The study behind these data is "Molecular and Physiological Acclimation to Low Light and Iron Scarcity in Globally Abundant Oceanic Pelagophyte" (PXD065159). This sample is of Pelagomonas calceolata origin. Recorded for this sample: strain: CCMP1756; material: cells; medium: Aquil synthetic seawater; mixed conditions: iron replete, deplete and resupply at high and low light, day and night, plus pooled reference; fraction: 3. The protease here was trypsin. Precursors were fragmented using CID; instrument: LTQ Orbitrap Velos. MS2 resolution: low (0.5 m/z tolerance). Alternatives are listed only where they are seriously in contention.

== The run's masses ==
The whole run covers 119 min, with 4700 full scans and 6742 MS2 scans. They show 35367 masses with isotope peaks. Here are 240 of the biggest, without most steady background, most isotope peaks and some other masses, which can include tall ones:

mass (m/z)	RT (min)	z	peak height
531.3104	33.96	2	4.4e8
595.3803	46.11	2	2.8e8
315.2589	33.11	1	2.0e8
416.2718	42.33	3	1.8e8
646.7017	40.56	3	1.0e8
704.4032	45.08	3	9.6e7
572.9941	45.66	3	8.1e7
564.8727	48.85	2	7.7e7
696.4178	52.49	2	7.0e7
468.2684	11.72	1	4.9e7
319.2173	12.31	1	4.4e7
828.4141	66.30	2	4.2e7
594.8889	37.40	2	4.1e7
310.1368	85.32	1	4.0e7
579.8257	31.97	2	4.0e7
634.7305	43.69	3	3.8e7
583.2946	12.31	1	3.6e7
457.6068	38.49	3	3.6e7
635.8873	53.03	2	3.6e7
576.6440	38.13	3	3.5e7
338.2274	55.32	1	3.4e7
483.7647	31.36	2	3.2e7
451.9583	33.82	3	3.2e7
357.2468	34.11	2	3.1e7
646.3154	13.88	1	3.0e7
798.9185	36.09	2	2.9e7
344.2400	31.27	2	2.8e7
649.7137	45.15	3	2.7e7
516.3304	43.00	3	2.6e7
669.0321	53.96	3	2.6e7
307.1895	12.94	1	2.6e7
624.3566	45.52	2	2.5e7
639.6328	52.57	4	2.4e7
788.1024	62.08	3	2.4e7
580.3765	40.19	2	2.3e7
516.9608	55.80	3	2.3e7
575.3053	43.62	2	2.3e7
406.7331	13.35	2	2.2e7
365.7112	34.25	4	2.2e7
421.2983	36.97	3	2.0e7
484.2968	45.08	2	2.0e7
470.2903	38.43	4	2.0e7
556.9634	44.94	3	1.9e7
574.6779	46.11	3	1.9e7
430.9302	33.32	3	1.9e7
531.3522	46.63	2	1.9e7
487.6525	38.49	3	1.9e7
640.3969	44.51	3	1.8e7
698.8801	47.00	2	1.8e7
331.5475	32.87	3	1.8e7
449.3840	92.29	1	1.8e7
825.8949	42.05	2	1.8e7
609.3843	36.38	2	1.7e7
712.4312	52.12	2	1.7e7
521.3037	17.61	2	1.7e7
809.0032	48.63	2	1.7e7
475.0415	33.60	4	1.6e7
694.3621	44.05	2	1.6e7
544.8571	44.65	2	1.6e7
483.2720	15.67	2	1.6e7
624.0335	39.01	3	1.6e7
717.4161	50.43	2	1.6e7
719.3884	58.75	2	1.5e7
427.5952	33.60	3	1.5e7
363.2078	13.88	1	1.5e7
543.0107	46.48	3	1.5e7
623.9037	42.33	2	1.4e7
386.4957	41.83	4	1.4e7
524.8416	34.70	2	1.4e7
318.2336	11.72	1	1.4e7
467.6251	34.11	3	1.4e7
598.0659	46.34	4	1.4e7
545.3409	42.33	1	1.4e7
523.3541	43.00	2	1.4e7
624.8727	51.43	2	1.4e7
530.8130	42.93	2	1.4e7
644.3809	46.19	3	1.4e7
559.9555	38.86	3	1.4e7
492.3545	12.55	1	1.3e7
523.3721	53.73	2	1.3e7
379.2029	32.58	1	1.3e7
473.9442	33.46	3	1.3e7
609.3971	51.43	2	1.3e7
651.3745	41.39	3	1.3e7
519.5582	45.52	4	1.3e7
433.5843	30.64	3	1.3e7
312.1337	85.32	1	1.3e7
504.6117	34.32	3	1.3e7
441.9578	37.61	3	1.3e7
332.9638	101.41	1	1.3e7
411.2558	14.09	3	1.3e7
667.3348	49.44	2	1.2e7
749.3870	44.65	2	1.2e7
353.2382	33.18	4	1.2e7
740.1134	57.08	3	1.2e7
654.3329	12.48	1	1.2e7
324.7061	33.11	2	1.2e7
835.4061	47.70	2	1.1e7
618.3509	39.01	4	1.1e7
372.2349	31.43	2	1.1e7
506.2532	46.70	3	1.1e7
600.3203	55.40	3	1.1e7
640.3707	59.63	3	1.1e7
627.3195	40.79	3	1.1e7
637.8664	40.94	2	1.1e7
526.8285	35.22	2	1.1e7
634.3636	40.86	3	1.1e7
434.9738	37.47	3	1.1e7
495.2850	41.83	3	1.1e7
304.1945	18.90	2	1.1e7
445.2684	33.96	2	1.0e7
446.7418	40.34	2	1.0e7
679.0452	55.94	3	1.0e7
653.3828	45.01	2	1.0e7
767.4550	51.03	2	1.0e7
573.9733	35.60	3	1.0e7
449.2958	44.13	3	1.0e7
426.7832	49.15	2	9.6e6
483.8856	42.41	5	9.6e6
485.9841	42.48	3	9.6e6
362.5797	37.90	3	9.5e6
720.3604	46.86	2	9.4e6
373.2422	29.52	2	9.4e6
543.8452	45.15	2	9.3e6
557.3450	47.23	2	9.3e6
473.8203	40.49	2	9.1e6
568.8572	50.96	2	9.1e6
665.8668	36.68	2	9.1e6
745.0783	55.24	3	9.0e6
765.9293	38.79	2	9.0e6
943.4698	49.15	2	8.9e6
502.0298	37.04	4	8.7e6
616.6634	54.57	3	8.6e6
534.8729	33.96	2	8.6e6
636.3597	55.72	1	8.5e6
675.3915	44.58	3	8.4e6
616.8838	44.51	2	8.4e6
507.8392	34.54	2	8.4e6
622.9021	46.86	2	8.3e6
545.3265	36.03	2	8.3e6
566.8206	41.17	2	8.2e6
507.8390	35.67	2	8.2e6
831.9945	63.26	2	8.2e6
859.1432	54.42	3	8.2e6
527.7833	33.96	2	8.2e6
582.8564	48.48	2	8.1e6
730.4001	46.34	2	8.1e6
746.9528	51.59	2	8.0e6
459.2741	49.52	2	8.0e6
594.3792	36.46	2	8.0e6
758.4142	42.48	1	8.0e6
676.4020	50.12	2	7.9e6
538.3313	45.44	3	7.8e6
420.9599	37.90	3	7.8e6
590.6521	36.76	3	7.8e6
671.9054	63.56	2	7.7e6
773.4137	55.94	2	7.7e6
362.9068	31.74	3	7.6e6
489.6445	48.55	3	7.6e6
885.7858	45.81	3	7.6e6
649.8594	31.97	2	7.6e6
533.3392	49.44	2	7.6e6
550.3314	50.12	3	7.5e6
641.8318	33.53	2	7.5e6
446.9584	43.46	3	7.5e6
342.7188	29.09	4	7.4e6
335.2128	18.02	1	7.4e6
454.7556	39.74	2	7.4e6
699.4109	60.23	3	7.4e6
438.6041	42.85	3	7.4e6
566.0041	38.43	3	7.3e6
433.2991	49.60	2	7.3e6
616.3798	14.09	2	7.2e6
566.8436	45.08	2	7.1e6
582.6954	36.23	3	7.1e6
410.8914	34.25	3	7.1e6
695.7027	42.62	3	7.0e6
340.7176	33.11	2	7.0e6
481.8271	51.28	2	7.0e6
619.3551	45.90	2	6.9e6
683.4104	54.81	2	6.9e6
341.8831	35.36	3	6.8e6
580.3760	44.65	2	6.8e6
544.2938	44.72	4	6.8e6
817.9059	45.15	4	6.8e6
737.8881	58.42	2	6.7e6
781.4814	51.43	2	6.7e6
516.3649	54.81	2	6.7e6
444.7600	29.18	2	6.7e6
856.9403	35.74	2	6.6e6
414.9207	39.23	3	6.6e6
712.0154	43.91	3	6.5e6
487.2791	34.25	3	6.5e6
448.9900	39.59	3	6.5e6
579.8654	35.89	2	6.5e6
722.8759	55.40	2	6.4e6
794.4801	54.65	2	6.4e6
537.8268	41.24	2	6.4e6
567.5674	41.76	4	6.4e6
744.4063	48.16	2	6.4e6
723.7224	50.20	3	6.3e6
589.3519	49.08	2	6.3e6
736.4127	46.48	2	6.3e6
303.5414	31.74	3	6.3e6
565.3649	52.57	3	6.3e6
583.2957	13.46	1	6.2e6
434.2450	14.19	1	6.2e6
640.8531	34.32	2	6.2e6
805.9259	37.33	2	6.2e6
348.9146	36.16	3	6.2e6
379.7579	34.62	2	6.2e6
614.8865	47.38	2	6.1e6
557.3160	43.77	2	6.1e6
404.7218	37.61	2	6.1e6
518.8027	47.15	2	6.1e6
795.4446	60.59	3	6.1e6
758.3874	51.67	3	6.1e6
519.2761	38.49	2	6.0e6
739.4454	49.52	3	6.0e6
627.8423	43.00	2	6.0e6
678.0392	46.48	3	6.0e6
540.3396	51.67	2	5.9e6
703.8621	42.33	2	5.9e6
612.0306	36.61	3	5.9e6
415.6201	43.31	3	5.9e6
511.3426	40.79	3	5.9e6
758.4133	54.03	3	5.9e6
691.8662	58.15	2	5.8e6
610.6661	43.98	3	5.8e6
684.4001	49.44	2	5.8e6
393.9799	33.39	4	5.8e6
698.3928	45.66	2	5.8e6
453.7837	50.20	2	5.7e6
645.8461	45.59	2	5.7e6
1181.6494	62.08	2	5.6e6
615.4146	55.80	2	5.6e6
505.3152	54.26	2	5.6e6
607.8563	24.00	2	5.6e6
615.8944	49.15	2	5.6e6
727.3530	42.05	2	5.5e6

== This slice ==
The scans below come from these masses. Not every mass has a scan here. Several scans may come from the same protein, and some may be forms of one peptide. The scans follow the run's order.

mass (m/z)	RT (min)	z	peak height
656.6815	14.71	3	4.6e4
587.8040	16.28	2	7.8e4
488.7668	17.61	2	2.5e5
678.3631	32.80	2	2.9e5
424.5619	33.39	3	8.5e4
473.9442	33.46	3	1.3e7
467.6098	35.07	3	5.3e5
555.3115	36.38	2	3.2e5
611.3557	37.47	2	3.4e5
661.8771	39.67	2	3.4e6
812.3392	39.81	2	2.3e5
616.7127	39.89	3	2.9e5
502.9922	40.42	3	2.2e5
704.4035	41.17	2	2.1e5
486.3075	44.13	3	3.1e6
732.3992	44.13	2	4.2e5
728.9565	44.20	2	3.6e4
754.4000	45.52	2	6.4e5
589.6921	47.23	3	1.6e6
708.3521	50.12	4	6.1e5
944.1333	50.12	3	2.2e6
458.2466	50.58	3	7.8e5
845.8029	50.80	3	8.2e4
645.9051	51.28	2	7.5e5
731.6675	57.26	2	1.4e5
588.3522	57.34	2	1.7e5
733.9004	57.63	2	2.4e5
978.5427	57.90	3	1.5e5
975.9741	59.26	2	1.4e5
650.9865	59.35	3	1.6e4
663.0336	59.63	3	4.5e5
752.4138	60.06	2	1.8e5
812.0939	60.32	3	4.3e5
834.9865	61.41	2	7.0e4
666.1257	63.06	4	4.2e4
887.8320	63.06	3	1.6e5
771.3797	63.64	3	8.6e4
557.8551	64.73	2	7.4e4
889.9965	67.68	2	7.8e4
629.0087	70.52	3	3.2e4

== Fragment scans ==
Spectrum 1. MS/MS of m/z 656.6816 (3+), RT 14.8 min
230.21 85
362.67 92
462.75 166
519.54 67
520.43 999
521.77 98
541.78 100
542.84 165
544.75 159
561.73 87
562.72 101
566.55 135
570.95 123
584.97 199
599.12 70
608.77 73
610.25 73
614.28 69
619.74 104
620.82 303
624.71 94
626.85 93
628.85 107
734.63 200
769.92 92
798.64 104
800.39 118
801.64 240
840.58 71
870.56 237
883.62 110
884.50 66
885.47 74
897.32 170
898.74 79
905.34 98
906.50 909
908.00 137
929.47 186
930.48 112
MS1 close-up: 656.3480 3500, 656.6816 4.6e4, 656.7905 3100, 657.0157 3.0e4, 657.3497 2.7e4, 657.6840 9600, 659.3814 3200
Assignment: (tmt)-HK(tmt)AEDEGGGQAGTPR (0.99)
From: Casein kinase I (PECAL_3P17120, A0A8J2WKE6)
Peak identities:
520.43: b5^2
906.50: b4-H2O
801.64: y14^2
734.63: b10^2
584.97: b6^2
929.47: y10
897.32: b14^2
462.75: b4^2
566.55: b13^3
800.39: y9
930.48: y10 isotope
798.64: b12^2
769.92: b11^2
362.67: b2^2

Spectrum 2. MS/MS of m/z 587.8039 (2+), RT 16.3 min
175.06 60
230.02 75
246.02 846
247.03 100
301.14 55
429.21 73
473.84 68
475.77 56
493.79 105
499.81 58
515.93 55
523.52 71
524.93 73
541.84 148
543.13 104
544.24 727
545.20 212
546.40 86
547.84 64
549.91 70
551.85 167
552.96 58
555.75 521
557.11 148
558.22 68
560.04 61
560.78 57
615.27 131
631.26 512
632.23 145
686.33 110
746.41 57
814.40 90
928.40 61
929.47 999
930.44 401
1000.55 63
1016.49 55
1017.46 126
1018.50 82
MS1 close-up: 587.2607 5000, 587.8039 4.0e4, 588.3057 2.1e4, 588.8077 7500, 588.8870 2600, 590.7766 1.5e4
Assignment: (tmt)-AQDAAQDAR (0.98)
From: Structural maintenance of chromosomes protein 5 (PECAL_4P07740, A0A8J2SM90)
Peak identities:
929.47: b7
246.02: y2
544.24: b3
631.26: y6
930.44: b7 isotope
545.20: b3 isotope
632.23: y6 isotope
615.27: b4
686.33: b5
543.13: y5-NH3
814.40: b6
429.21: b2
1000.55: b8
175.06: y1
746.41: y7
301.14: b1

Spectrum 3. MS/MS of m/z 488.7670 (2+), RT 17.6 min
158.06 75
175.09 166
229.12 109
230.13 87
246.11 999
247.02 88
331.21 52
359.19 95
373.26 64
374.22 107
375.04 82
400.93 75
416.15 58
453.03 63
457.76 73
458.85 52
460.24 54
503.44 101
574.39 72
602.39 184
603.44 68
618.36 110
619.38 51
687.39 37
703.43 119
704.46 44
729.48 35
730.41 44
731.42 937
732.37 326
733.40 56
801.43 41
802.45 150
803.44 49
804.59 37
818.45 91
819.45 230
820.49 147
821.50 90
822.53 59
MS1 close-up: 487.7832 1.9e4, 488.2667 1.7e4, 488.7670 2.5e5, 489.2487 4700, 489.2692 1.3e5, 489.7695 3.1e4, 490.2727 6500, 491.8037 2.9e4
Assignment: (tmt)-EGSVEAR (0.85)
From: ABC transporter domain-containing protein (PCAL00307_LOCUS3302, A0A7S3ZMD2)
Peak identities:
246.11: y2
731.42: b5
732.37: b5 isotope
602.39: b4
175.09: y1
802.45: b6
703.43: a5
618.36: y6
503.44: b3
359.19: b1
158.06: y1-NH3
574.39: a4
603.44: b4 isotope
416.15: b2
331.21: a1
619.38: y6 isotope
803.44: b6 isotope

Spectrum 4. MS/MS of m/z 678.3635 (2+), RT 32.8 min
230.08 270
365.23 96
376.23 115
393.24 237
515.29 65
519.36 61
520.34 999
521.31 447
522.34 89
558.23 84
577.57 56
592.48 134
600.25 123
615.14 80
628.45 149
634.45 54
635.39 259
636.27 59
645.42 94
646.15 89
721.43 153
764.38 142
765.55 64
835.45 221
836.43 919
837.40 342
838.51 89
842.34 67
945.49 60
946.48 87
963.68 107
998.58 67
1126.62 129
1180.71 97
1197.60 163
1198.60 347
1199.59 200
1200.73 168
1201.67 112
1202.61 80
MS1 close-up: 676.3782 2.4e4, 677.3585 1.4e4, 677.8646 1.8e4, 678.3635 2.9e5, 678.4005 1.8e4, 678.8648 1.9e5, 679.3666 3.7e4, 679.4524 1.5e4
Assignment: (tmt)-YQAEDGSK(tmt) (0.99)
From: Uncharacterized protein (PECAL_6P20570, A0A8J2X4K5)
Peak identities:
520.34: y3
836.43: b5
837.40: b5 isotope
635.39: y4
393.24: b1
835.45: y6
721.43: b4
764.38: y5
592.48: b3
376.23: y1
365.23: a1
946.48: y7-NH3
765.55: y5 isotope
945.49: y7-H2O
636.27: y4 isotope

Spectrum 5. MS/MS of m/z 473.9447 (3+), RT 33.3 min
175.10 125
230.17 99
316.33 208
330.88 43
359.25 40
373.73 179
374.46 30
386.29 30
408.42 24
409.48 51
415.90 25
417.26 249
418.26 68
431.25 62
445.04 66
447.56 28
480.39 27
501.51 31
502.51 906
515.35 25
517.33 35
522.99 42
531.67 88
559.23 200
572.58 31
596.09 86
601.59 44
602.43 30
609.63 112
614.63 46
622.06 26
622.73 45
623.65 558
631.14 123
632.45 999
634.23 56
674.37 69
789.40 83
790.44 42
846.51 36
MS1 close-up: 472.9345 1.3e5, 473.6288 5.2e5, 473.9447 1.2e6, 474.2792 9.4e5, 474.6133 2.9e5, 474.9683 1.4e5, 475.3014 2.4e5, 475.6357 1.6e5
Assignment: (tmt)-VTEDDVK(tmt)R (0.65)
From: Peripheral subunit-binding (PSBD) domain-containing protein (PECAL_1P33810, A0A8J2S8M5), if the peptide is right
Peak identities:
623.65: b7^2
316.33: y3^2
559.23: b3
373.73: y4^2
175.10: y1
789.40: b5
674.37: b4
431.25: y5^2
790.44: b5 isotope
386.29: b5-H2O^2
515.35: y2-NH3

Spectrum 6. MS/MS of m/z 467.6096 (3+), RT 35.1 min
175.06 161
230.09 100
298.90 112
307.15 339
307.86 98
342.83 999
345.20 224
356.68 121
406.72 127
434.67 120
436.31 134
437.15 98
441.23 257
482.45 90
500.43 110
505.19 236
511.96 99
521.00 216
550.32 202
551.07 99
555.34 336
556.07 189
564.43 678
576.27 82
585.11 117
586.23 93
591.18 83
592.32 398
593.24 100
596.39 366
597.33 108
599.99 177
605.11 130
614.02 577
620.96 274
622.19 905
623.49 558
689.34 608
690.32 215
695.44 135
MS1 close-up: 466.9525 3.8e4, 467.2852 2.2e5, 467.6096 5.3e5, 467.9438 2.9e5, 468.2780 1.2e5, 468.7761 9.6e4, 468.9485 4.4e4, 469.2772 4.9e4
Assignment: (tmt)-RLNVPSGSSVR (0.99)
From: Urease (PCAL00307_LOCUS21939, A0A7S4A7N7)
Peak identities:
564.43: b9^2
689.34: y7
614.02: b10^2
592.32: y6
307.15: b3^2
555.34: b9-H2O^2
505.19: y5
345.20: y7^2
521.00: b8^2
690.32: y7 isotope
175.06: y1
695.44: b4-NH3
356.68: b4^2
593.24: y6 isotope
511.96: b8-H2O^2

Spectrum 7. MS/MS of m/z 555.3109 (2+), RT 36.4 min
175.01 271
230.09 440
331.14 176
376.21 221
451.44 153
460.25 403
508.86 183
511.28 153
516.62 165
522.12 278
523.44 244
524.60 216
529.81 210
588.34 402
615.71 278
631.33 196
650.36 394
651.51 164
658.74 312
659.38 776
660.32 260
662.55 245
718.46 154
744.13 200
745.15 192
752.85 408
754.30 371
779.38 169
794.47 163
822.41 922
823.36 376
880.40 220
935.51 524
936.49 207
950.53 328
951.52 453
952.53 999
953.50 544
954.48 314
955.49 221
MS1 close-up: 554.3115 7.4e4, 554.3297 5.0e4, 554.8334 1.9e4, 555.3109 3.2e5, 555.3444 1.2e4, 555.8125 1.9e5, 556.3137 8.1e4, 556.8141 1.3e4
Assignment: (tmt)-TEQAYLR (0.99)
From: PPM-type phosphatase domain-containing protein (PCAL00307_LOCUS10571, A0A7S3ZVF5)
Peak identities:
822.41: b5
659.38: b4
935.51: b6
460.25: b2
588.34: b3
650.36: y5
823.36: b5 isotope
175.01: y1
660.32: b4 isotope
936.49: b6 isotope
631.33: a4
331.14: b1
779.38: y6
651.51: y5 isotope
451.44: y3

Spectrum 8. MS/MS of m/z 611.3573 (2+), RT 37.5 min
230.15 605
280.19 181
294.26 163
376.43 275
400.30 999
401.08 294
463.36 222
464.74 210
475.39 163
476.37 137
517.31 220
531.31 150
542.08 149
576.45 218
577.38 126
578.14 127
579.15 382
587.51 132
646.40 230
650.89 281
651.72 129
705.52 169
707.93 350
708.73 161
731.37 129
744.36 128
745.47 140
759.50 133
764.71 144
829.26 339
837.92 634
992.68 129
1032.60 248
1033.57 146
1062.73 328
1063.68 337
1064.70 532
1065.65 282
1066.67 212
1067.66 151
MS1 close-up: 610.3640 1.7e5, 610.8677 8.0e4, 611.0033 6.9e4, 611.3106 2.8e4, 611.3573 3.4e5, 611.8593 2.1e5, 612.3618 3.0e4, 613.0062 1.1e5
Assignment: (tmt)-SAEEISK(tmt) (0.85) / (tmt)-SAEELSK(tmt) (0.05)
Mass alone cannot separate the I and L versions.
From: Plus3 domain-containing protein (PCAL00307_LOCUS14990, A0A7S4A040)
Peak identities for the first candidate:
376.43: y1
646.40: b4
463.36: y2
517.31: b3
576.45: y3
705.52: y4
759.50: b5

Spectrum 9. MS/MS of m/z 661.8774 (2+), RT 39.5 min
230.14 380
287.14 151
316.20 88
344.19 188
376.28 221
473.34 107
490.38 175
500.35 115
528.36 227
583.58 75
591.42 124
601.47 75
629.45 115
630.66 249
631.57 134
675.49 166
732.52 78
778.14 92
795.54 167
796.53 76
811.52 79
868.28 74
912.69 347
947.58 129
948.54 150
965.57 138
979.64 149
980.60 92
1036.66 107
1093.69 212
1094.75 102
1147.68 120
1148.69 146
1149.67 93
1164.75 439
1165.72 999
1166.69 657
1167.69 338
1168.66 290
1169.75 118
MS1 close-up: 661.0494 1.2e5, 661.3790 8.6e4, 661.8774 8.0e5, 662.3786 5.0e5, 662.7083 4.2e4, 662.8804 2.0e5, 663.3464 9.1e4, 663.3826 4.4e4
Assignment: (tmt)-GGPSFGTNK(tmt) (0.99)
From: Uncharacterized protein (PECAL_2P27130, A0A8J2SKW7)
Peak identities:
528.36: b4
376.28: y1
344.19: b2
490.38: y2
795.54: y5
675.49: b5
287.14: b1
979.64: y7
947.58: b8
591.42: y3
500.35: a4
1036.66: y8
473.34: y2-NH3
980.60: y7 isotope
316.20: a2
732.52: b6
796.53: y5 isotope

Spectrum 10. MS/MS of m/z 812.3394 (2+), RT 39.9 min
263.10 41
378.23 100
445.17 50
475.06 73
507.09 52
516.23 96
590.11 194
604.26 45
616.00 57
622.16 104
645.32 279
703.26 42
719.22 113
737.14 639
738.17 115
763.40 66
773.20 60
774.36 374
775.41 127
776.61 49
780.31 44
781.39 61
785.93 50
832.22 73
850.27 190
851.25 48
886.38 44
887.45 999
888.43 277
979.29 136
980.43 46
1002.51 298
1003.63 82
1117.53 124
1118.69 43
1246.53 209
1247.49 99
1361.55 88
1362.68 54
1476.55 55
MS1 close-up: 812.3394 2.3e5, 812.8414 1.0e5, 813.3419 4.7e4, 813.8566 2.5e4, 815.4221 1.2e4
Assignment: (tmt)-SQAEEIDDEDDE (0.99)
From: SP-RING-type domain-containing protein (PECAL_2P25380, A0A8J2X0K4)
Peak identities:
887.45: b6
737.14: y6
774.36: b5
1002.51: b7
645.32: b4
888.43: b6 isotope
1246.53: b9
850.27: y7
979.29: y8
775.41: b5 isotope
1117.53: b8
738.17: y6 isotope
719.22: y6-H2O
622.16: y5
378.23: y3
1247.49: b9 isotope
516.23: b3
1361.55: b10
1003.63: b7 isotope
832.22: y7-H2O
1476.55: b11
1362.68: b10 isotope
507.09: y4
445.17: b2
851.25: y7 isotope
980.43: y8 isotope
604.26: y5-H2O
1118.69: b8 isotope
263.10: y2

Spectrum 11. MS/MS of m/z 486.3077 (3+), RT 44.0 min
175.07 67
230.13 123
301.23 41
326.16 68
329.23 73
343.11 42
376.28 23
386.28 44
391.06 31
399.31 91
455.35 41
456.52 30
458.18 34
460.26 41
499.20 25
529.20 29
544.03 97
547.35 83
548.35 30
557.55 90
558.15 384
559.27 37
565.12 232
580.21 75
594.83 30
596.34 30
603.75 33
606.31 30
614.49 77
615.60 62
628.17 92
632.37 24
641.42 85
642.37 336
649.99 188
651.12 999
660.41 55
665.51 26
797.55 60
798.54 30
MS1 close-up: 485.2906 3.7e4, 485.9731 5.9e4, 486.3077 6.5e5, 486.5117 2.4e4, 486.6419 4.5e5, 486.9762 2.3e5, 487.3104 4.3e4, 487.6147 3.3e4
Assignment: (tmt)-VMSLPK(tmt)PAR (0.99)
From: Uncharacterized protein (PECAL_4P08360, A0A8J2SSQ9)
Peak identities:
558.15: b6^2
642.37: b8^2 or b4-H2O
565.12: y8^2
399.31: y5^2
547.35: b3
329.23: b1
326.16: y3-NH3
175.07: y1
797.55: y5
660.41: b4
343.11: y3
301.23: a1
460.26: b2
606.31: b7^2
548.35: b3 isotope
798.54: y5 isotope

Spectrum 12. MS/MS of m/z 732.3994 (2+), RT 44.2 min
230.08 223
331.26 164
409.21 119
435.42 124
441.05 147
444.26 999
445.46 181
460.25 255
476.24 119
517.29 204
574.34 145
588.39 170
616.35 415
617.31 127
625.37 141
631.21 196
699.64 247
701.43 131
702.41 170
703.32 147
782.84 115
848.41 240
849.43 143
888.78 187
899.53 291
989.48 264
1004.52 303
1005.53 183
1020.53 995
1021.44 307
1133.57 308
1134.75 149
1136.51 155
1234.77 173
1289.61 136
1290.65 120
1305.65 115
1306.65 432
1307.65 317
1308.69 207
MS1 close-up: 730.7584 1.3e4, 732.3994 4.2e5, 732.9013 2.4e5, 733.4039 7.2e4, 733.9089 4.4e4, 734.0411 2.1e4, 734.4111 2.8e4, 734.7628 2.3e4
Assignment: (tmt)-TEGVSTTDLVGR (0.99)
From: ethanolamine-phosphate cytidylyltransferase (PECAL_2P05830, A0A8J2S9L0)
Peak identities:
444.26: y4
1020.53: b8
616.35: b4
1133.57: y11
1021.44: b8 isotope
1004.52: y10
460.25: b2
848.41: y8
517.29: b3
1005.53: y10 isotope
588.39: a4
331.26: b1 or y3
1134.75: y11 isotope
849.43: y8 isotope
1289.61: b11
617.31: b4 isotope
1290.65: b11 isotope

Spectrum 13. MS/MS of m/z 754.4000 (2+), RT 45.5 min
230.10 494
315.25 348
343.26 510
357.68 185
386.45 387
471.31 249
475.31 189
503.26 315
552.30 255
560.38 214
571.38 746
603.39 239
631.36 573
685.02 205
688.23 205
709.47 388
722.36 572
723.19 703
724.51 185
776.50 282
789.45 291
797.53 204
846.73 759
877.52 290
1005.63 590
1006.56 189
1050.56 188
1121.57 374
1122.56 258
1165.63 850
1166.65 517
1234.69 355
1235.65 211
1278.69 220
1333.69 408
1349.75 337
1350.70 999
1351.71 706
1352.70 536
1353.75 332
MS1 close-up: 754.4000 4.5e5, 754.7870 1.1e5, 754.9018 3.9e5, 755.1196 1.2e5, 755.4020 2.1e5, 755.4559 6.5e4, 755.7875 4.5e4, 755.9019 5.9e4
Assignment: (tmt)-LC(cam)GATGC(cam)TALVR (0.99)
From: CCT-theta (PECAL_6P10660, A0A8J2T2J6)
Peak identities:
1165.63: y11
1005.63: y10
631.36: b4
1166.65: y11 isotope
343.26: b1
1333.69: b11
1121.57: b9
1234.69: b10
315.25: a1
503.26: b2 or y10^2
789.45: b6
877.52: y8
776.50: y7
1122.56: b9 isotope
603.39: a4
560.38: b3
1235.65: b10 isotope
1006.56: y10 isotope
475.31: a2
1050.56: b8

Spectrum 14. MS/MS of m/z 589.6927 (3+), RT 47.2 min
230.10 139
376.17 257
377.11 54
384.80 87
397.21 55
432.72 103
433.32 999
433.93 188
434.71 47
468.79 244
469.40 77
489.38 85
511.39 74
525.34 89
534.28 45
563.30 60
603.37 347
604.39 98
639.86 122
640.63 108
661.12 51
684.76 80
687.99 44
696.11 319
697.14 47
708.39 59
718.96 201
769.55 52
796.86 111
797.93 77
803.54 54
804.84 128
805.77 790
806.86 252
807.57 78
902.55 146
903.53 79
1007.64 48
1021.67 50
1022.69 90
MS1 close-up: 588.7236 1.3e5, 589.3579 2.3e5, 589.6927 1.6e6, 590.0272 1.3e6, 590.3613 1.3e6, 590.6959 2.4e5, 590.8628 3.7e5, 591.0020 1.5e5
Assignment: (tmt)-YK(tmt)DAIDNIK(tmt) (0.98)
From: Uncharacterized protein (PECAL_4P08360, A0A8J2SSQ9)
Peak identities:
433.32: b3^2
603.37: y3
696.11: b8^2
376.17: y1
468.79: b4^2
902.55: y6
639.86: b7^2
604.39: y3 isotope
525.34: b5^2
489.38: y2
903.53: y6 isotope
377.11: y1 isotope

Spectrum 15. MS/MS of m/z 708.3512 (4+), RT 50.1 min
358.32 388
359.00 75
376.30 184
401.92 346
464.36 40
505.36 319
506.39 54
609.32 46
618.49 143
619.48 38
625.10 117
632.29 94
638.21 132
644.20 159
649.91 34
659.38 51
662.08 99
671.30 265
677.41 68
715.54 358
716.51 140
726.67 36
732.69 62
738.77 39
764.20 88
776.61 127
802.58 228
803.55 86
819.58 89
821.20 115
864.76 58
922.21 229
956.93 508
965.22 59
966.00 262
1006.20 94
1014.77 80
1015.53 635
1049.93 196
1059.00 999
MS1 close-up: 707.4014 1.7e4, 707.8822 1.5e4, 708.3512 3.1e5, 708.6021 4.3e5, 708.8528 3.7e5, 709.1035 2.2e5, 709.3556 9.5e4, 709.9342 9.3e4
Assignment: (tmt)-NEADAASGFRYDNSDSVSPLEK(tmt) (0.99)
From: Apple domain-containing protein (PCAL00307_LOCUS22635, A0A7S4A8E9)
Peak identities:
358.32: y1-H2O or y4^2
715.54: y4
401.92: y5^2
505.36: y2
922.21: b15^2
802.58: y5
376.30: y1
618.49: y3
716.51: y4 isotope
625.10: b10^2
821.20: b13^2
1006.20: b17-H2O^2
764.20: b12^2
803.55: y5 isotope
677.41: y16^3
864.76: b14^2
506.39: y2 isotope
659.38: b4
619.48: y3 isotope

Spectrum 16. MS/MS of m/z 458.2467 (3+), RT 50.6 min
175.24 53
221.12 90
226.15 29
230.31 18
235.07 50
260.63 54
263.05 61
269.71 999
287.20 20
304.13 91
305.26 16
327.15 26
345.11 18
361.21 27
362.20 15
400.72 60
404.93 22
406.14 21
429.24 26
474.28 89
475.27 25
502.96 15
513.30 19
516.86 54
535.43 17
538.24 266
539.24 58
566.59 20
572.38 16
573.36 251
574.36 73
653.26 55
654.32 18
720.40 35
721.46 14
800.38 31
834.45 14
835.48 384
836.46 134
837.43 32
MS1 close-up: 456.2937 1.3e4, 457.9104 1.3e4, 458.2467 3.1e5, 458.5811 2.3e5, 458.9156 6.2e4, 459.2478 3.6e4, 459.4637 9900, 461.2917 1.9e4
Assignment: (tmt)-MLVFDPHER (0.99)
From: Mitogen-activated protein kinase (PECAL_3P25400, A0A8J2WYE0)
Peak identities:
269.71: y4^2
835.48: b5
538.24: y4
573.36: b3
836.46: b5 isotope
304.13: y2
221.12: y3^2
474.28: b2
574.36: b3 isotope
400.72: y6^2
539.24: y4 isotope
653.26: y5
260.63: y4-H2O^2
175.24: y1
720.40: b4
800.38: y6
361.21: b1
327.15: y5^2
475.27: b2 isotope
654.32: y5 isotope
721.46: b4 isotope

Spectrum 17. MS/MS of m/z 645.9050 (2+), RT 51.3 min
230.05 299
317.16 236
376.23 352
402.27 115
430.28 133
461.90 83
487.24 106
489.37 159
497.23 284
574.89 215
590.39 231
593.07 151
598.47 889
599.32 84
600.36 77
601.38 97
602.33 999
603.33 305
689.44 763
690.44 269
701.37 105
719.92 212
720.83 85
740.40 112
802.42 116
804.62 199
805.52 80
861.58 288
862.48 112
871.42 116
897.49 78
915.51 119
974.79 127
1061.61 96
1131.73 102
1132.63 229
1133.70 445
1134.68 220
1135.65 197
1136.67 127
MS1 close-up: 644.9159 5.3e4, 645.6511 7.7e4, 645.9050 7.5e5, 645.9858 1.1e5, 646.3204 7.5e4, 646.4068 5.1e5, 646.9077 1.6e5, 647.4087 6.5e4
Assignment: (tmt)-SIGDVTLK(tmt) (0.99)
From: PPM-type phosphatase domain-containing protein (PCAL00307_LOCUS10571, A0A7S3ZVF5)
Peak identities:
602.33: b4
689.44: y4
376.23: y1
603.33: b4 isotope
861.58: y6
690.44: y4 isotope
317.16: b1
590.39: y3
804.62: y5
489.37: y2
430.28: b2
915.51: b7
802.42: b6
402.27: a2
862.48: y6 isotope
487.24: b3
701.37: b5
805.52: y5 isotope
897.49: b7-H2O

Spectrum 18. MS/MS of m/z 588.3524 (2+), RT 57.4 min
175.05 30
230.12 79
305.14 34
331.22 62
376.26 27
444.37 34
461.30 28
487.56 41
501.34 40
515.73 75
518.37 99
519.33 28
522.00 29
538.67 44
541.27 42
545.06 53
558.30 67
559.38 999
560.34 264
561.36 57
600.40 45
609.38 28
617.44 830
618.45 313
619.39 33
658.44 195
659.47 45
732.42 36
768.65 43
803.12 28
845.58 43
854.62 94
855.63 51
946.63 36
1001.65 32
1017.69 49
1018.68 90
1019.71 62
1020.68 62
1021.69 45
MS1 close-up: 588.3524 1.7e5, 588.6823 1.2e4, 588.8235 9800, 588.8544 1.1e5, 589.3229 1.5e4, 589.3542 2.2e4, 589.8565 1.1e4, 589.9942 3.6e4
Assignment: (tmt)-TLDVPVFR (0.99)
From: Peripheral subunit-binding (PSBD) domain-containing protein (PECAL_1P33810, A0A8J2S8M5)
Peak identities:
559.38: b3
617.44: y5
618.45: y5 isotope
560.34: b3 isotope
658.44: b4
518.37: y4
854.62: b6
331.22: b1
855.63: b6 isotope
659.47: b4 isotope
600.40: y5-NH3
845.58: y7
541.27: b3-H2O
501.34: y4-NH3
732.42: y6
305.14: y2-NH3
444.37: b2
1001.65: b7
175.05: y1
519.33: y4 isotope

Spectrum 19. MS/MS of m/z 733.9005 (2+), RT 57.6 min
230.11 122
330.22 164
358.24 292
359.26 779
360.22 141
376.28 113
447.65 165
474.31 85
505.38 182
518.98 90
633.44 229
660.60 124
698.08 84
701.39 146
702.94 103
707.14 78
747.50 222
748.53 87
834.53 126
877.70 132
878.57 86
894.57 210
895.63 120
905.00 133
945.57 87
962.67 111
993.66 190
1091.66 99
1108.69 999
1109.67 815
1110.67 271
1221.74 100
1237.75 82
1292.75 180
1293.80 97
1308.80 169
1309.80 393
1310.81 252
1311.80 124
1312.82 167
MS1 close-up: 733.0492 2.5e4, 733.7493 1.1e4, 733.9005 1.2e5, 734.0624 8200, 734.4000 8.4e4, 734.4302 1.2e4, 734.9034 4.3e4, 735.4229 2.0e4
Assignment: (tmt)-QFQNFVDIAR (0.99)
From: Glutaredoxin domain-containing protein (PECAL_2P14800, A0A8J2SI68)
Peak identities:
1108.69: b7
1109.67: y9
359.26: y3
358.24: b1
1110.67: y9 isotope
633.44: b3
747.50: b4
894.57: b5
993.66: b6
505.38: b2
1292.75: b9
330.22: a1
360.22: y3 isotope
834.53: y7
895.63: b5 isotope
962.67: y8
1221.74: b8
1091.66: b7-NH3 or y9-H2O
1293.80: b9 isotope
945.57: y8-NH3
748.53: b4 isotope
474.31: y4

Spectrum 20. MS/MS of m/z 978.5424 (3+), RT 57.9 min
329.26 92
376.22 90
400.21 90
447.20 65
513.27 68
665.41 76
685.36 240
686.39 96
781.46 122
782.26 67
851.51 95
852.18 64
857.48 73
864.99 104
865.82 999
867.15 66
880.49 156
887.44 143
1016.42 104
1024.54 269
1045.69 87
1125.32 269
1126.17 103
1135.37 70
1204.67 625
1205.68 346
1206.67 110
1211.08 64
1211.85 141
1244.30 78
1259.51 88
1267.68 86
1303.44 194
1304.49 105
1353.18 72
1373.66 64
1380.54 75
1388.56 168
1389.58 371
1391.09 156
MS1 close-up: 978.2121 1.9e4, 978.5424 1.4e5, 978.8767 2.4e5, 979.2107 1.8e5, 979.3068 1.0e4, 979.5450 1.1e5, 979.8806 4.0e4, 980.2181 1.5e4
Assignment: (tmt)-VALGDSDENELK(tmt)PNISQFAAK(tmt) (0.99)
From: Large ribosomal subunit protein uL10-like insertion domain-containing protein (PCAL00307_LOCUS21210, A0A7S4EDR5)
Peak identities:
865.82: b12^2
1204.67: y9
1205.68: y9 isotope
1125.32: y16^2
1024.54: y14^2
685.36: b5
1303.44: y20^2
880.49: y6
887.44: b7
781.46: y10^2
1016.42: b8
686.39: b5 isotope
329.26: b1
376.22: y1
400.21: b2
1259.51: b10
1267.68: y19^2
1244.30: b19^2
665.41: y4
1135.37: b17^2
513.27: b3
447.20: y2
1211.08: y18^2

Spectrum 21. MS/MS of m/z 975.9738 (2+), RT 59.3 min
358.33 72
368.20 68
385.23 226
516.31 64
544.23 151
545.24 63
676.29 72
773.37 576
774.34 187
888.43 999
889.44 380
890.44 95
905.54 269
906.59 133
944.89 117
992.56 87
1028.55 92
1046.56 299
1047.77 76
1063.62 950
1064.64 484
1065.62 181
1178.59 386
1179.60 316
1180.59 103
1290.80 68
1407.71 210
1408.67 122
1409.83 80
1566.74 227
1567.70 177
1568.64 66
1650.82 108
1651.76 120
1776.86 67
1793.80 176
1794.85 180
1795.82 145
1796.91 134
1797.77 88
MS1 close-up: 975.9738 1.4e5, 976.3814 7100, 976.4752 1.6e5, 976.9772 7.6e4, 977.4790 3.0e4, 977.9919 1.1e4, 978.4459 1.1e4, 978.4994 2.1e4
Assignment: (tmt)-AGGEGGDDASPFFEPLR (0.99)
From: SEC7 domain-containing protein (PCAL00307_LOCUS6331, A0A7S3ZQR5)
Peak identities:
888.43: b8
1063.62: y9
773.37: b7
1064.64: y9 isotope
1178.59: y10
889.44: b8 isotope
1179.60: y10 isotope
1046.56: b10 or y9-NH3
905.54: y7
1566.74: b14
385.23: y3
1407.71: y13
774.34: b7 isotope
1567.70: b14 isotope
544.23: b4
906.59: y7 isotope
1408.67: y13 isotope
1651.76: y16 isotope
1650.82: y16
1028.55: b10-H2O
992.56: y8
358.33: b2
676.29: y12^2
368.20: y3-NH3
1290.80: b12
1776.86: b16
516.31: a4
545.24: b4 isotope

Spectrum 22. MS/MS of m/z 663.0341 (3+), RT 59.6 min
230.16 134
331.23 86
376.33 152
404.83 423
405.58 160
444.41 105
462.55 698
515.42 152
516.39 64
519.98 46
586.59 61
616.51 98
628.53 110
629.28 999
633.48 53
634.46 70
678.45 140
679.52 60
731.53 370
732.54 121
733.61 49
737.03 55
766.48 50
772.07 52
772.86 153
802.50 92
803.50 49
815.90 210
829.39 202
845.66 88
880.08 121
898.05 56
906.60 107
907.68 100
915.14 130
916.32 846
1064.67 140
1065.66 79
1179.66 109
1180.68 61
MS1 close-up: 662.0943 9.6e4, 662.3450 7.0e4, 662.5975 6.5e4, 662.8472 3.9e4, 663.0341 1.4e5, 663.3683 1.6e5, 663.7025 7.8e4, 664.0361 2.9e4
Assignment: (tmt)-TIATDAFDDLYRK(tmt) (0.99)
From: Peripheral subunit-binding (PSBD) domain-containing protein (PECAL_1P33810, A0A8J2S8M5)
Peak identities:
629.28: y8^2
462.55: y5^2
404.83: y4^2
731.53: b5
829.39: y12^2
772.86: y11^2
376.33: y1
515.42: b3
1064.67: b8
732.54: b5 isotope
1179.66: b9
906.60: y5-NH3
444.41: b2
616.51: b4
802.50: b6
331.23: b1
1065.66: b8 isotope
516.39: b3 isotope
1180.68: b9 isotope
737.03: y10^2
803.50: b6 isotope
519.98: y6^2

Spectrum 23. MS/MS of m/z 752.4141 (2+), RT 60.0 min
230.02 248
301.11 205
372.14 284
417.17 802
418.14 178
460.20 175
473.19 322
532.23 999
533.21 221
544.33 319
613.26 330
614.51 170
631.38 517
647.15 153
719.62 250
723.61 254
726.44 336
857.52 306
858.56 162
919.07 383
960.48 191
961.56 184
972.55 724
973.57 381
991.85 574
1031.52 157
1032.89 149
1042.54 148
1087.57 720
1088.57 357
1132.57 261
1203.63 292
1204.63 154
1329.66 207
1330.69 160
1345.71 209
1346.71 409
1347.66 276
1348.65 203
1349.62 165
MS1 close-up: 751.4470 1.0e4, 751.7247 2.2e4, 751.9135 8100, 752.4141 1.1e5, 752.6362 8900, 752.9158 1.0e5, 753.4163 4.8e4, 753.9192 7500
Assignment: (tmt)-AATASLIDDLER (0.99)
From: CCT-theta (PECAL_6P10660, A0A8J2T2J6)
Peak identities:
532.23: y4
417.17: y3
972.55: b8
1087.57: b9
631.38: b5
973.57: b8 isotope
1088.57: b9 isotope
726.44: b6-H2O
613.26: b5-H2O
473.19: b3
544.33: b4
857.52: b7
1203.63: y11
372.14: b2
1132.57: y10
533.21: y4 isotope
1329.66: b11
301.11: b1
960.48: y8
418.14: y3 isotope
858.56: b7 isotope
1330.69: b11 isotope
1031.52: y9
1204.63: y11 isotope
647.15: y5

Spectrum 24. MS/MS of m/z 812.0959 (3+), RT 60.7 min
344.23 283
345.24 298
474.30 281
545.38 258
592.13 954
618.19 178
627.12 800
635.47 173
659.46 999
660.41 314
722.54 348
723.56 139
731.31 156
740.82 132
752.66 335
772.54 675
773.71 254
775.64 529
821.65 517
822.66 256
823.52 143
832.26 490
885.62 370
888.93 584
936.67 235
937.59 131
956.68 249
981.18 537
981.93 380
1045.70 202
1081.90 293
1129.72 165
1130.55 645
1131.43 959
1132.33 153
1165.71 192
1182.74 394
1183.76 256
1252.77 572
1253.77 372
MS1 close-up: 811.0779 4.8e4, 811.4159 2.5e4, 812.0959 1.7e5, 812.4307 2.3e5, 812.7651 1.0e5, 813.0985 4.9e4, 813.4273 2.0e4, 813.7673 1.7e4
Assignment: (tmt)-NPPALVDGGDSPEALINAEAVR (0.99)
From: Cell division cycle 5-like protein (PCAL00307_LOCUS3709, A0A7S3ZMY6)
Peak identities:
659.46: y6
592.13: y11^2
627.12: b11^2
772.54: y7
1130.55: b21^2
888.93: b16^2
1252.77: b11
981.18: b18^2
775.64: b14^2
821.65: b6
832.26: b15^2
1182.74: y11
1253.77: b11 isotope
885.62: y8
722.54: b5
660.41: y6 isotope
345.24: y3
344.23: b1
474.30: y4
545.38: y5
822.66: b6 isotope
1183.76: y11 isotope
773.71: y7 isotope
956.68: y9
936.67: b7
1045.70: b19^2
1165.71: b10
618.19: b11-H2O^2
635.47: y12^2
723.56: b5 isotope
937.59: b7 isotope

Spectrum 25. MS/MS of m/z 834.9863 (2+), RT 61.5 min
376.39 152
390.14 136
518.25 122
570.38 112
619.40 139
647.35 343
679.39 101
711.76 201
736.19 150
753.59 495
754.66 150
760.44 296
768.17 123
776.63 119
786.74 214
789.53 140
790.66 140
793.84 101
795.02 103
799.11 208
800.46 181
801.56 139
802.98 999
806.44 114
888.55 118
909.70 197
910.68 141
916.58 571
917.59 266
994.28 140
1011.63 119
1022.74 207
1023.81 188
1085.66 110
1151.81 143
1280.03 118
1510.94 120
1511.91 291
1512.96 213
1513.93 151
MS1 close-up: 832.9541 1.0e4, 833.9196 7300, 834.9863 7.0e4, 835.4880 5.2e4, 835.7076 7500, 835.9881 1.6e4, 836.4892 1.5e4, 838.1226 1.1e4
Assignment: (tmt)-C(cam)QELGVPLIVVGR (0.90)
From: Inosine/uridine-preferring nucleoside hydrolase domain-containing protein (PCAL00307_LOCUS4765, A0A7S3ZP05)
Peak identities:
916.58: b6
753.59: y7
647.35: b3
760.44: b4
917.59: b6 isotope
1022.74: y10
909.70: y9
800.46: b5-NH3
754.66: y7 isotope
1151.81: y11
910.68: y9 isotope
789.53: a5
619.40: a3
390.14: b1
518.25: b2
888.55: a6

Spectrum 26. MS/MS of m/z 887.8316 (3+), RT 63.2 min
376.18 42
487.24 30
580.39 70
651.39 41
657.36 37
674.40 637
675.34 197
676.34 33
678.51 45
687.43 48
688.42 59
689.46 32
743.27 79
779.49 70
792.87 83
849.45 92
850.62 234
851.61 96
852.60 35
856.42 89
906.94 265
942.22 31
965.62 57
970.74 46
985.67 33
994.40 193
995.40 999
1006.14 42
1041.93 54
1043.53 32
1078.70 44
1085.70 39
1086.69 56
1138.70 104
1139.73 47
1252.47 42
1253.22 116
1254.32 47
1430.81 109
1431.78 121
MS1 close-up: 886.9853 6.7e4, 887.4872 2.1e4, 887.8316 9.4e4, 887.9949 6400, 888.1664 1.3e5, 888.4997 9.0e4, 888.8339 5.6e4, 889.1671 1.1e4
Assignment: (tmt)-GNASDPGGLK(tmt)EVLDAGAAGFK(tmt) (0.99)
From: Urease (PCAL00307_LOCUS21939, A0A7S4A7N7)
Peak identities:
674.40: b5
906.94: b14^2
850.62: y7
675.34: b5 isotope
994.40: y16^2
851.61: y7 isotope
849.45: b13^2
792.87: b12^2 or y20^3
779.49: y6
580.39: y3
965.62: y8
1086.69: y18-H2O^2
970.74: b16^2
678.51: b10^2
1078.70: y9
1006.14: b17^2
651.39: y4
657.36: b5-NH3
985.67: y16-H2O^2
942.22: b15^2

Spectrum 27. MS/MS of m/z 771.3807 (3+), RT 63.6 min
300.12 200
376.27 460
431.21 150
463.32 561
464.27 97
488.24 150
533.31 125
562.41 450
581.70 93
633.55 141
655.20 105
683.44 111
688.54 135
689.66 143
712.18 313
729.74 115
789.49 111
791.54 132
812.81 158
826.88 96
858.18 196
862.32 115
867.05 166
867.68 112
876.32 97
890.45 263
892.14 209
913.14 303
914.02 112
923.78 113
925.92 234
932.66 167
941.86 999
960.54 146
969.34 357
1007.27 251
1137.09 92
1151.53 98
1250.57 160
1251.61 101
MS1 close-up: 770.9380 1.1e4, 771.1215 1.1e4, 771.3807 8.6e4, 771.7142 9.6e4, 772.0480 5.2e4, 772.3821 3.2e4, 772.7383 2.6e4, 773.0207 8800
Assignment: (ac)-SVAMGGDETGGFVGDVGTAVSK(tmt) (0.99)
From: Actin-related protein 4 (PECAL_5P11260, A0A8J2SWU6)
Peak identities:
941.86: y18^2
463.32: y2
376.27: y1
562.41: y3
969.34: b21^2
712.18: y13^2 or b15^2
913.14: y17^2
890.45: b9 or y7
1007.27: y19^2
925.92: b20^2
300.12: b3
932.66: y18-H2O^2
867.05: b19-H2O^2
1250.57: b13
488.24: b5
431.21: b4
633.55: y4
791.54: y6
683.44: y12^2
655.20: y11^2
1251.61: b13 isotope
1151.53: b12
464.27: y2 isotope
826.88: y15^2

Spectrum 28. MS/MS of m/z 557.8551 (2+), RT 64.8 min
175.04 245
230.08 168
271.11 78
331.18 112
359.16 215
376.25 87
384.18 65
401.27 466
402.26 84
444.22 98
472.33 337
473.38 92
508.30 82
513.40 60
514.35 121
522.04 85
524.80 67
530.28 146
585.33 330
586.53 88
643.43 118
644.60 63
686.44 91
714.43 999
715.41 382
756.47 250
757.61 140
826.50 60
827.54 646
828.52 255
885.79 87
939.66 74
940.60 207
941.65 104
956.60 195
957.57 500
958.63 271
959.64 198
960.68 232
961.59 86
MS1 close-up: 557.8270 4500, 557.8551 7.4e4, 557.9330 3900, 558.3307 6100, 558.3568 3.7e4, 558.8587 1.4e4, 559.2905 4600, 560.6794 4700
Assignment: (tmt)-ELIELLR (0.99)
From: ATP phosphoribosyltransferase (PCAL00307_LOCUS11860, A0A7S3ZWN9)
Peak identities:
714.43: b4
827.54: b5
401.27: y3
715.41: b4 isotope
472.33: b2
585.33: b3
828.52: b5 isotope
756.47: y6
175.04: y1
359.16: b1
940.60: b6
530.28: y4
757.61: y6 isotope
643.43: y5
331.18: a1
941.65: b6 isotope
444.22: a2
473.38: b2 isotope
686.44: a4
586.53: b3 isotope
402.26: y3 isotope
271.11: y2-NH3
384.18: y3-NH3
644.60: y5 isotope
513.40: y4-NH3

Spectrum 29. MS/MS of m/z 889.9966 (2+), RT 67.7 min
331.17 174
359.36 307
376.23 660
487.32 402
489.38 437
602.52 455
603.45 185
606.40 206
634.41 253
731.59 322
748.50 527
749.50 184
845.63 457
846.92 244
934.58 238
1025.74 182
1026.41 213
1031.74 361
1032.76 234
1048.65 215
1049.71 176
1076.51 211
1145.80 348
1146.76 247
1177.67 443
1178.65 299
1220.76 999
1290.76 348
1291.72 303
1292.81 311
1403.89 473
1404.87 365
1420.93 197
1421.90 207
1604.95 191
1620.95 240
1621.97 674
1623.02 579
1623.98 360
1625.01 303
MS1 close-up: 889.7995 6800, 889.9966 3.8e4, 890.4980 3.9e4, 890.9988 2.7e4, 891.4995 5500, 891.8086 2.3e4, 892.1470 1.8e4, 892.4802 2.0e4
Assignment: (tmt)-EQFNWNELLK(tmt) (0.99)
From: CS domain-containing protein (PECAL_3P16970, A0A8J2WKE2)
Peak identities:
376.23: y1
748.50: b4
1403.89: b9
845.63: y5
602.52: y3
1177.67: b7
489.38: y2
487.32: b2
1404.87: b9 isotope
1031.74: y6
1145.80: y7
1290.76: b8
731.59: y4
1292.81: y8
359.36: b1
1291.72: b8 isotope
1178.65: b7 isotope
634.41: b3
1146.76: y7 isotope
934.58: b5
1032.76: y6 isotope
1048.65: b6
1421.90: y9 isotope
606.40: a3
1420.93: y9
603.45: y3 isotope
749.50: b4 isotope
1049.71: b6 isotope

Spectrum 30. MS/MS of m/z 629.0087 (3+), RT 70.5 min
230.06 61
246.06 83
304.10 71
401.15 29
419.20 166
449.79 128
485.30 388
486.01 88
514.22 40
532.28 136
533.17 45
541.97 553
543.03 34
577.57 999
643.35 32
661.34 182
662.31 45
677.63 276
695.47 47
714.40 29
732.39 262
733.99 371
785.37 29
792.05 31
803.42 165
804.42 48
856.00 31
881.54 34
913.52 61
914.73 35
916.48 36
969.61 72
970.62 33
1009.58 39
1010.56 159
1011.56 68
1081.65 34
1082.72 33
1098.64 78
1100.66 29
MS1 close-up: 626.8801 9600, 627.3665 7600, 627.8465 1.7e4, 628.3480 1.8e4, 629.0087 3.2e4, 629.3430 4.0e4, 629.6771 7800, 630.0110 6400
Assignment: (tmt)-LTPVEEALAAELDER (0.99)
From: AVL9/DENND6 domain-containing protein (PECAL_4P18260, A0A8J2SUC0)
Peak identities:
577.57: b9^2
541.97: b8^2
485.30: b7^2
733.99: b12^2
677.63: b11^2
732.39: y6
661.34: y5
419.20: y3
803.42: y7
532.28: y4
449.79: y8-H2O^2 or b6^2
1098.64: y10-H2O
969.61: b7
304.10: y2
804.42: y7 isotope
533.17: y4 isotope
662.31: y5 isotope
514.22: y4-H2O
916.48: y8
970.62: b7 isotope
643.35: y5-H2O
856.00: b14^2
401.15: y3-H2O
785.37: y7-H2O
714.40: y6-H2O

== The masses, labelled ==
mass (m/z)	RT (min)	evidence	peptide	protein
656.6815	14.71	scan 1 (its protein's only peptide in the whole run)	(tmt)-HK(tmt)AEDEGGGQAGTPR	Casein kinase I (A0A8J2WKE6) (rests on one peptide)
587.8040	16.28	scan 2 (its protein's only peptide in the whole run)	(tmt)-AQDAAQDAR	Structural maintenance of chromosomes protein 5 (A0A8J2SM90) (rests on one peptide)
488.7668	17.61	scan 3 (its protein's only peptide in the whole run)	(tmt)-EGSVEAR	ABC transporter domain-containing protein (A0A7S3ZMD2) (rests on one peptide)
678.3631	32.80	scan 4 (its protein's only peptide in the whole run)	(tmt)-YQAEDGSK(tmt)	Uncharacterized protein (A0A8J2X4K5) (rests on one peptide)
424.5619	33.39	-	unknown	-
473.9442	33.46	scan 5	(tmt)-VTEDDVK(tmt)R (uncertain)	Peripheral subunit-binding (PSBD) domain-containing protein (A0A8J2S8M5), if the peptide is right
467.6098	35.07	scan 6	(tmt)-RLNVPSGSSVR	Urease (A0A7S4A7N7)
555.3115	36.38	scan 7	(tmt)-TEQAYLR	PPM-type phosphatase domain-containing protein (A0A7S3ZVF5)
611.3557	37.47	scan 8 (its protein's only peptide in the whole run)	(tmt)-SAEEISK(tmt)	Plus3 domain-containing protein (A0A7S4A040) (rests on one peptide)
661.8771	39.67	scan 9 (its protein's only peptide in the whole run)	(tmt)-GGPSFGTNK(tmt)	Uncharacterized protein (A0A8J2SKW7) (rests on one peptide)
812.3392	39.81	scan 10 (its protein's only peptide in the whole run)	(tmt)-SQAEEIDDEDDE	SP-RING-type domain-containing protein (A0A8J2X0K4) (rests on one peptide)
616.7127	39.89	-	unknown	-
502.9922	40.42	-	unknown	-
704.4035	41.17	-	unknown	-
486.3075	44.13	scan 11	(tmt)-VMSLPK(tmt)PAR	Uncharacterized protein (A0A8J2SSQ9)
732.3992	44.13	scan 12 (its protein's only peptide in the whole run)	(tmt)-TEGVSTTDLVGR	ethanolamine-phosphate cytidylyltransferase (A0A8J2S9L0) (rests on one peptide)
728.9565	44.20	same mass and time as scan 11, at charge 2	(tmt)-VMSLPK(tmt)PAR	Uncharacterized protein (A0A8J2SSQ9)
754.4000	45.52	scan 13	(tmt)-LC(cam)GATGC(cam)TALVR	CCT-theta (A0A8J2T2J6)
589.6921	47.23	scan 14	(tmt)-YK(tmt)DAIDNIK(tmt)	Uncharacterized protein (A0A8J2SSQ9)
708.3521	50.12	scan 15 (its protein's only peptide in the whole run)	(tmt)-NEADAASGFRYDNSDSVSPLEK(tmt)	Apple domain-containing protein (A0A7S4A8E9) (rests on one peptide)
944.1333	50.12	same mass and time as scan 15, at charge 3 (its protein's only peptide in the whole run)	(tmt)-NEADAASGFRYDNSDSVSPLEK(tmt)	Apple domain-containing protein (A0A7S4A8E9) (rests on one peptide)
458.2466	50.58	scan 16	(tmt)-MLVFDPHER	Mitogen-activated protein kinase (A0A8J2WYE0)
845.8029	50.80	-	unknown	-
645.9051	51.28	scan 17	(tmt)-SIGDVTLK(tmt)	PPM-type phosphatase domain-containing protein (A0A7S3ZVF5)
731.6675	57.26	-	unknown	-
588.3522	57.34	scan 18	(tmt)-TLDVPVFR	Peripheral subunit-binding (PSBD) domain-containing protein (A0A8J2S8M5)
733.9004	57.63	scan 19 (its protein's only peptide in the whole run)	(tmt)-QFQNFVDIAR	Glutaredoxin domain-containing protein (A0A8J2SI68) (rests on one peptide)
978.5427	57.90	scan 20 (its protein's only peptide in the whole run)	(tmt)-VALGDSDENELK(tmt)PNISQFAAK(tmt)	Large ribosomal subunit protein uL10-like insertion domain-containing protein (A0A7S4EDR5) (rests on one peptide)
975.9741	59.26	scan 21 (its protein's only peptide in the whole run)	(tmt)-AGGEGGDDASPFFEPLR	SEC7 domain-containing protein (A0A7S3ZQR5) (rests on one peptide)
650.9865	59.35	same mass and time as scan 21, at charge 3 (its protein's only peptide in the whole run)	(tmt)-AGGEGGDDASPFFEPLR	SEC7 domain-containing protein (A0A7S3ZQR5) (rests on one peptide)
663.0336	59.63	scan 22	(tmt)-TIATDAFDDLYRK(tmt)	Peripheral subunit-binding (PSBD) domain-containing protein (A0A8J2S8M5)
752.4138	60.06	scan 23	(tmt)-AATASLIDDLER	CCT-theta (A0A8J2T2J6)
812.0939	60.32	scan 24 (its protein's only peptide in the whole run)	(tmt)-NPPALVDGGDSPEALINAEAVR	Cell division cycle 5-like protein (A0A7S3ZMY6) (rests on one peptide)
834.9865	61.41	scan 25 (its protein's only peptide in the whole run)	(tmt)-C(cam)QELGVPLIVVGR	Inosine/uridine-preferring nucleoside hydrolase domain-containing protein (A0A7S3ZP05) (rests on one peptide)
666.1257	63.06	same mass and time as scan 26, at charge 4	(tmt)-GNASDPGGLK(tmt)EVLDAGAAGFK(tmt)	Urease (A0A7S4A7N7)
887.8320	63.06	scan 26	(tmt)-GNASDPGGLK(tmt)EVLDAGAAGFK(tmt)	Urease (A0A7S4A7N7)
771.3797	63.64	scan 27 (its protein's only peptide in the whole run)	(ac)-SVAMGGDETGGFVGDVGTAVSK(tmt)	Actin-related protein 4 (A0A8J2SWU6) (rests on one peptide)
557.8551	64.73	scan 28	(tmt)-ELIELLR	ATP phosphoribosyltransferase (A0A7S3ZWN9)
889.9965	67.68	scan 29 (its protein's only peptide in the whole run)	(tmt)-EQFNWNELLK(tmt)	CS domain-containing protein (A0A8J2WKE2) (rests on one peptide)
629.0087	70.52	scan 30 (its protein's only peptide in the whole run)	(tmt)-LTPVEEALAAELDER	AVL9/DENND6 domain-containing protein (A0A8J2SUC0) (rests on one peptide)

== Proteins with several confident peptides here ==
- Scans 6 and 26: 2 peptides of Urease (PCAL00307_LOCUS21939, A0A7S4A7N7). These scans cover residues 214-224 and 484-504 of its 855 residues.
- Scans 7 and 17: 2 peptides of PPM-type phosphatase domain-containing protein (PCAL00307_LOCUS10571, A0A7S3ZVF5). These scans cover residues 182-188 and 307-314 of its 402 residues.
- Scans 11 and 14: 2 peptides of Uncharacterized protein (PECAL_4P08360, A0A8J2SSQ9). These scans cover residues 50-58 and 141-149 of its 330 residues.
- Scans 13 and 23: 2 peptides of CCT-theta (PECAL_6P10660, A0A8J2T2J6). These scans cover residues 328-339 and 384-395 of its 538 residues.
- Scans 18 and 22: 2 peptides of Peripheral subunit-binding (PSBD) domain-containing protein (PECAL_1P33810, A0A8J2S8M5). These scans cover residues 170-177 and 181-193 of its 374 residues. Scan 5 may belong here too.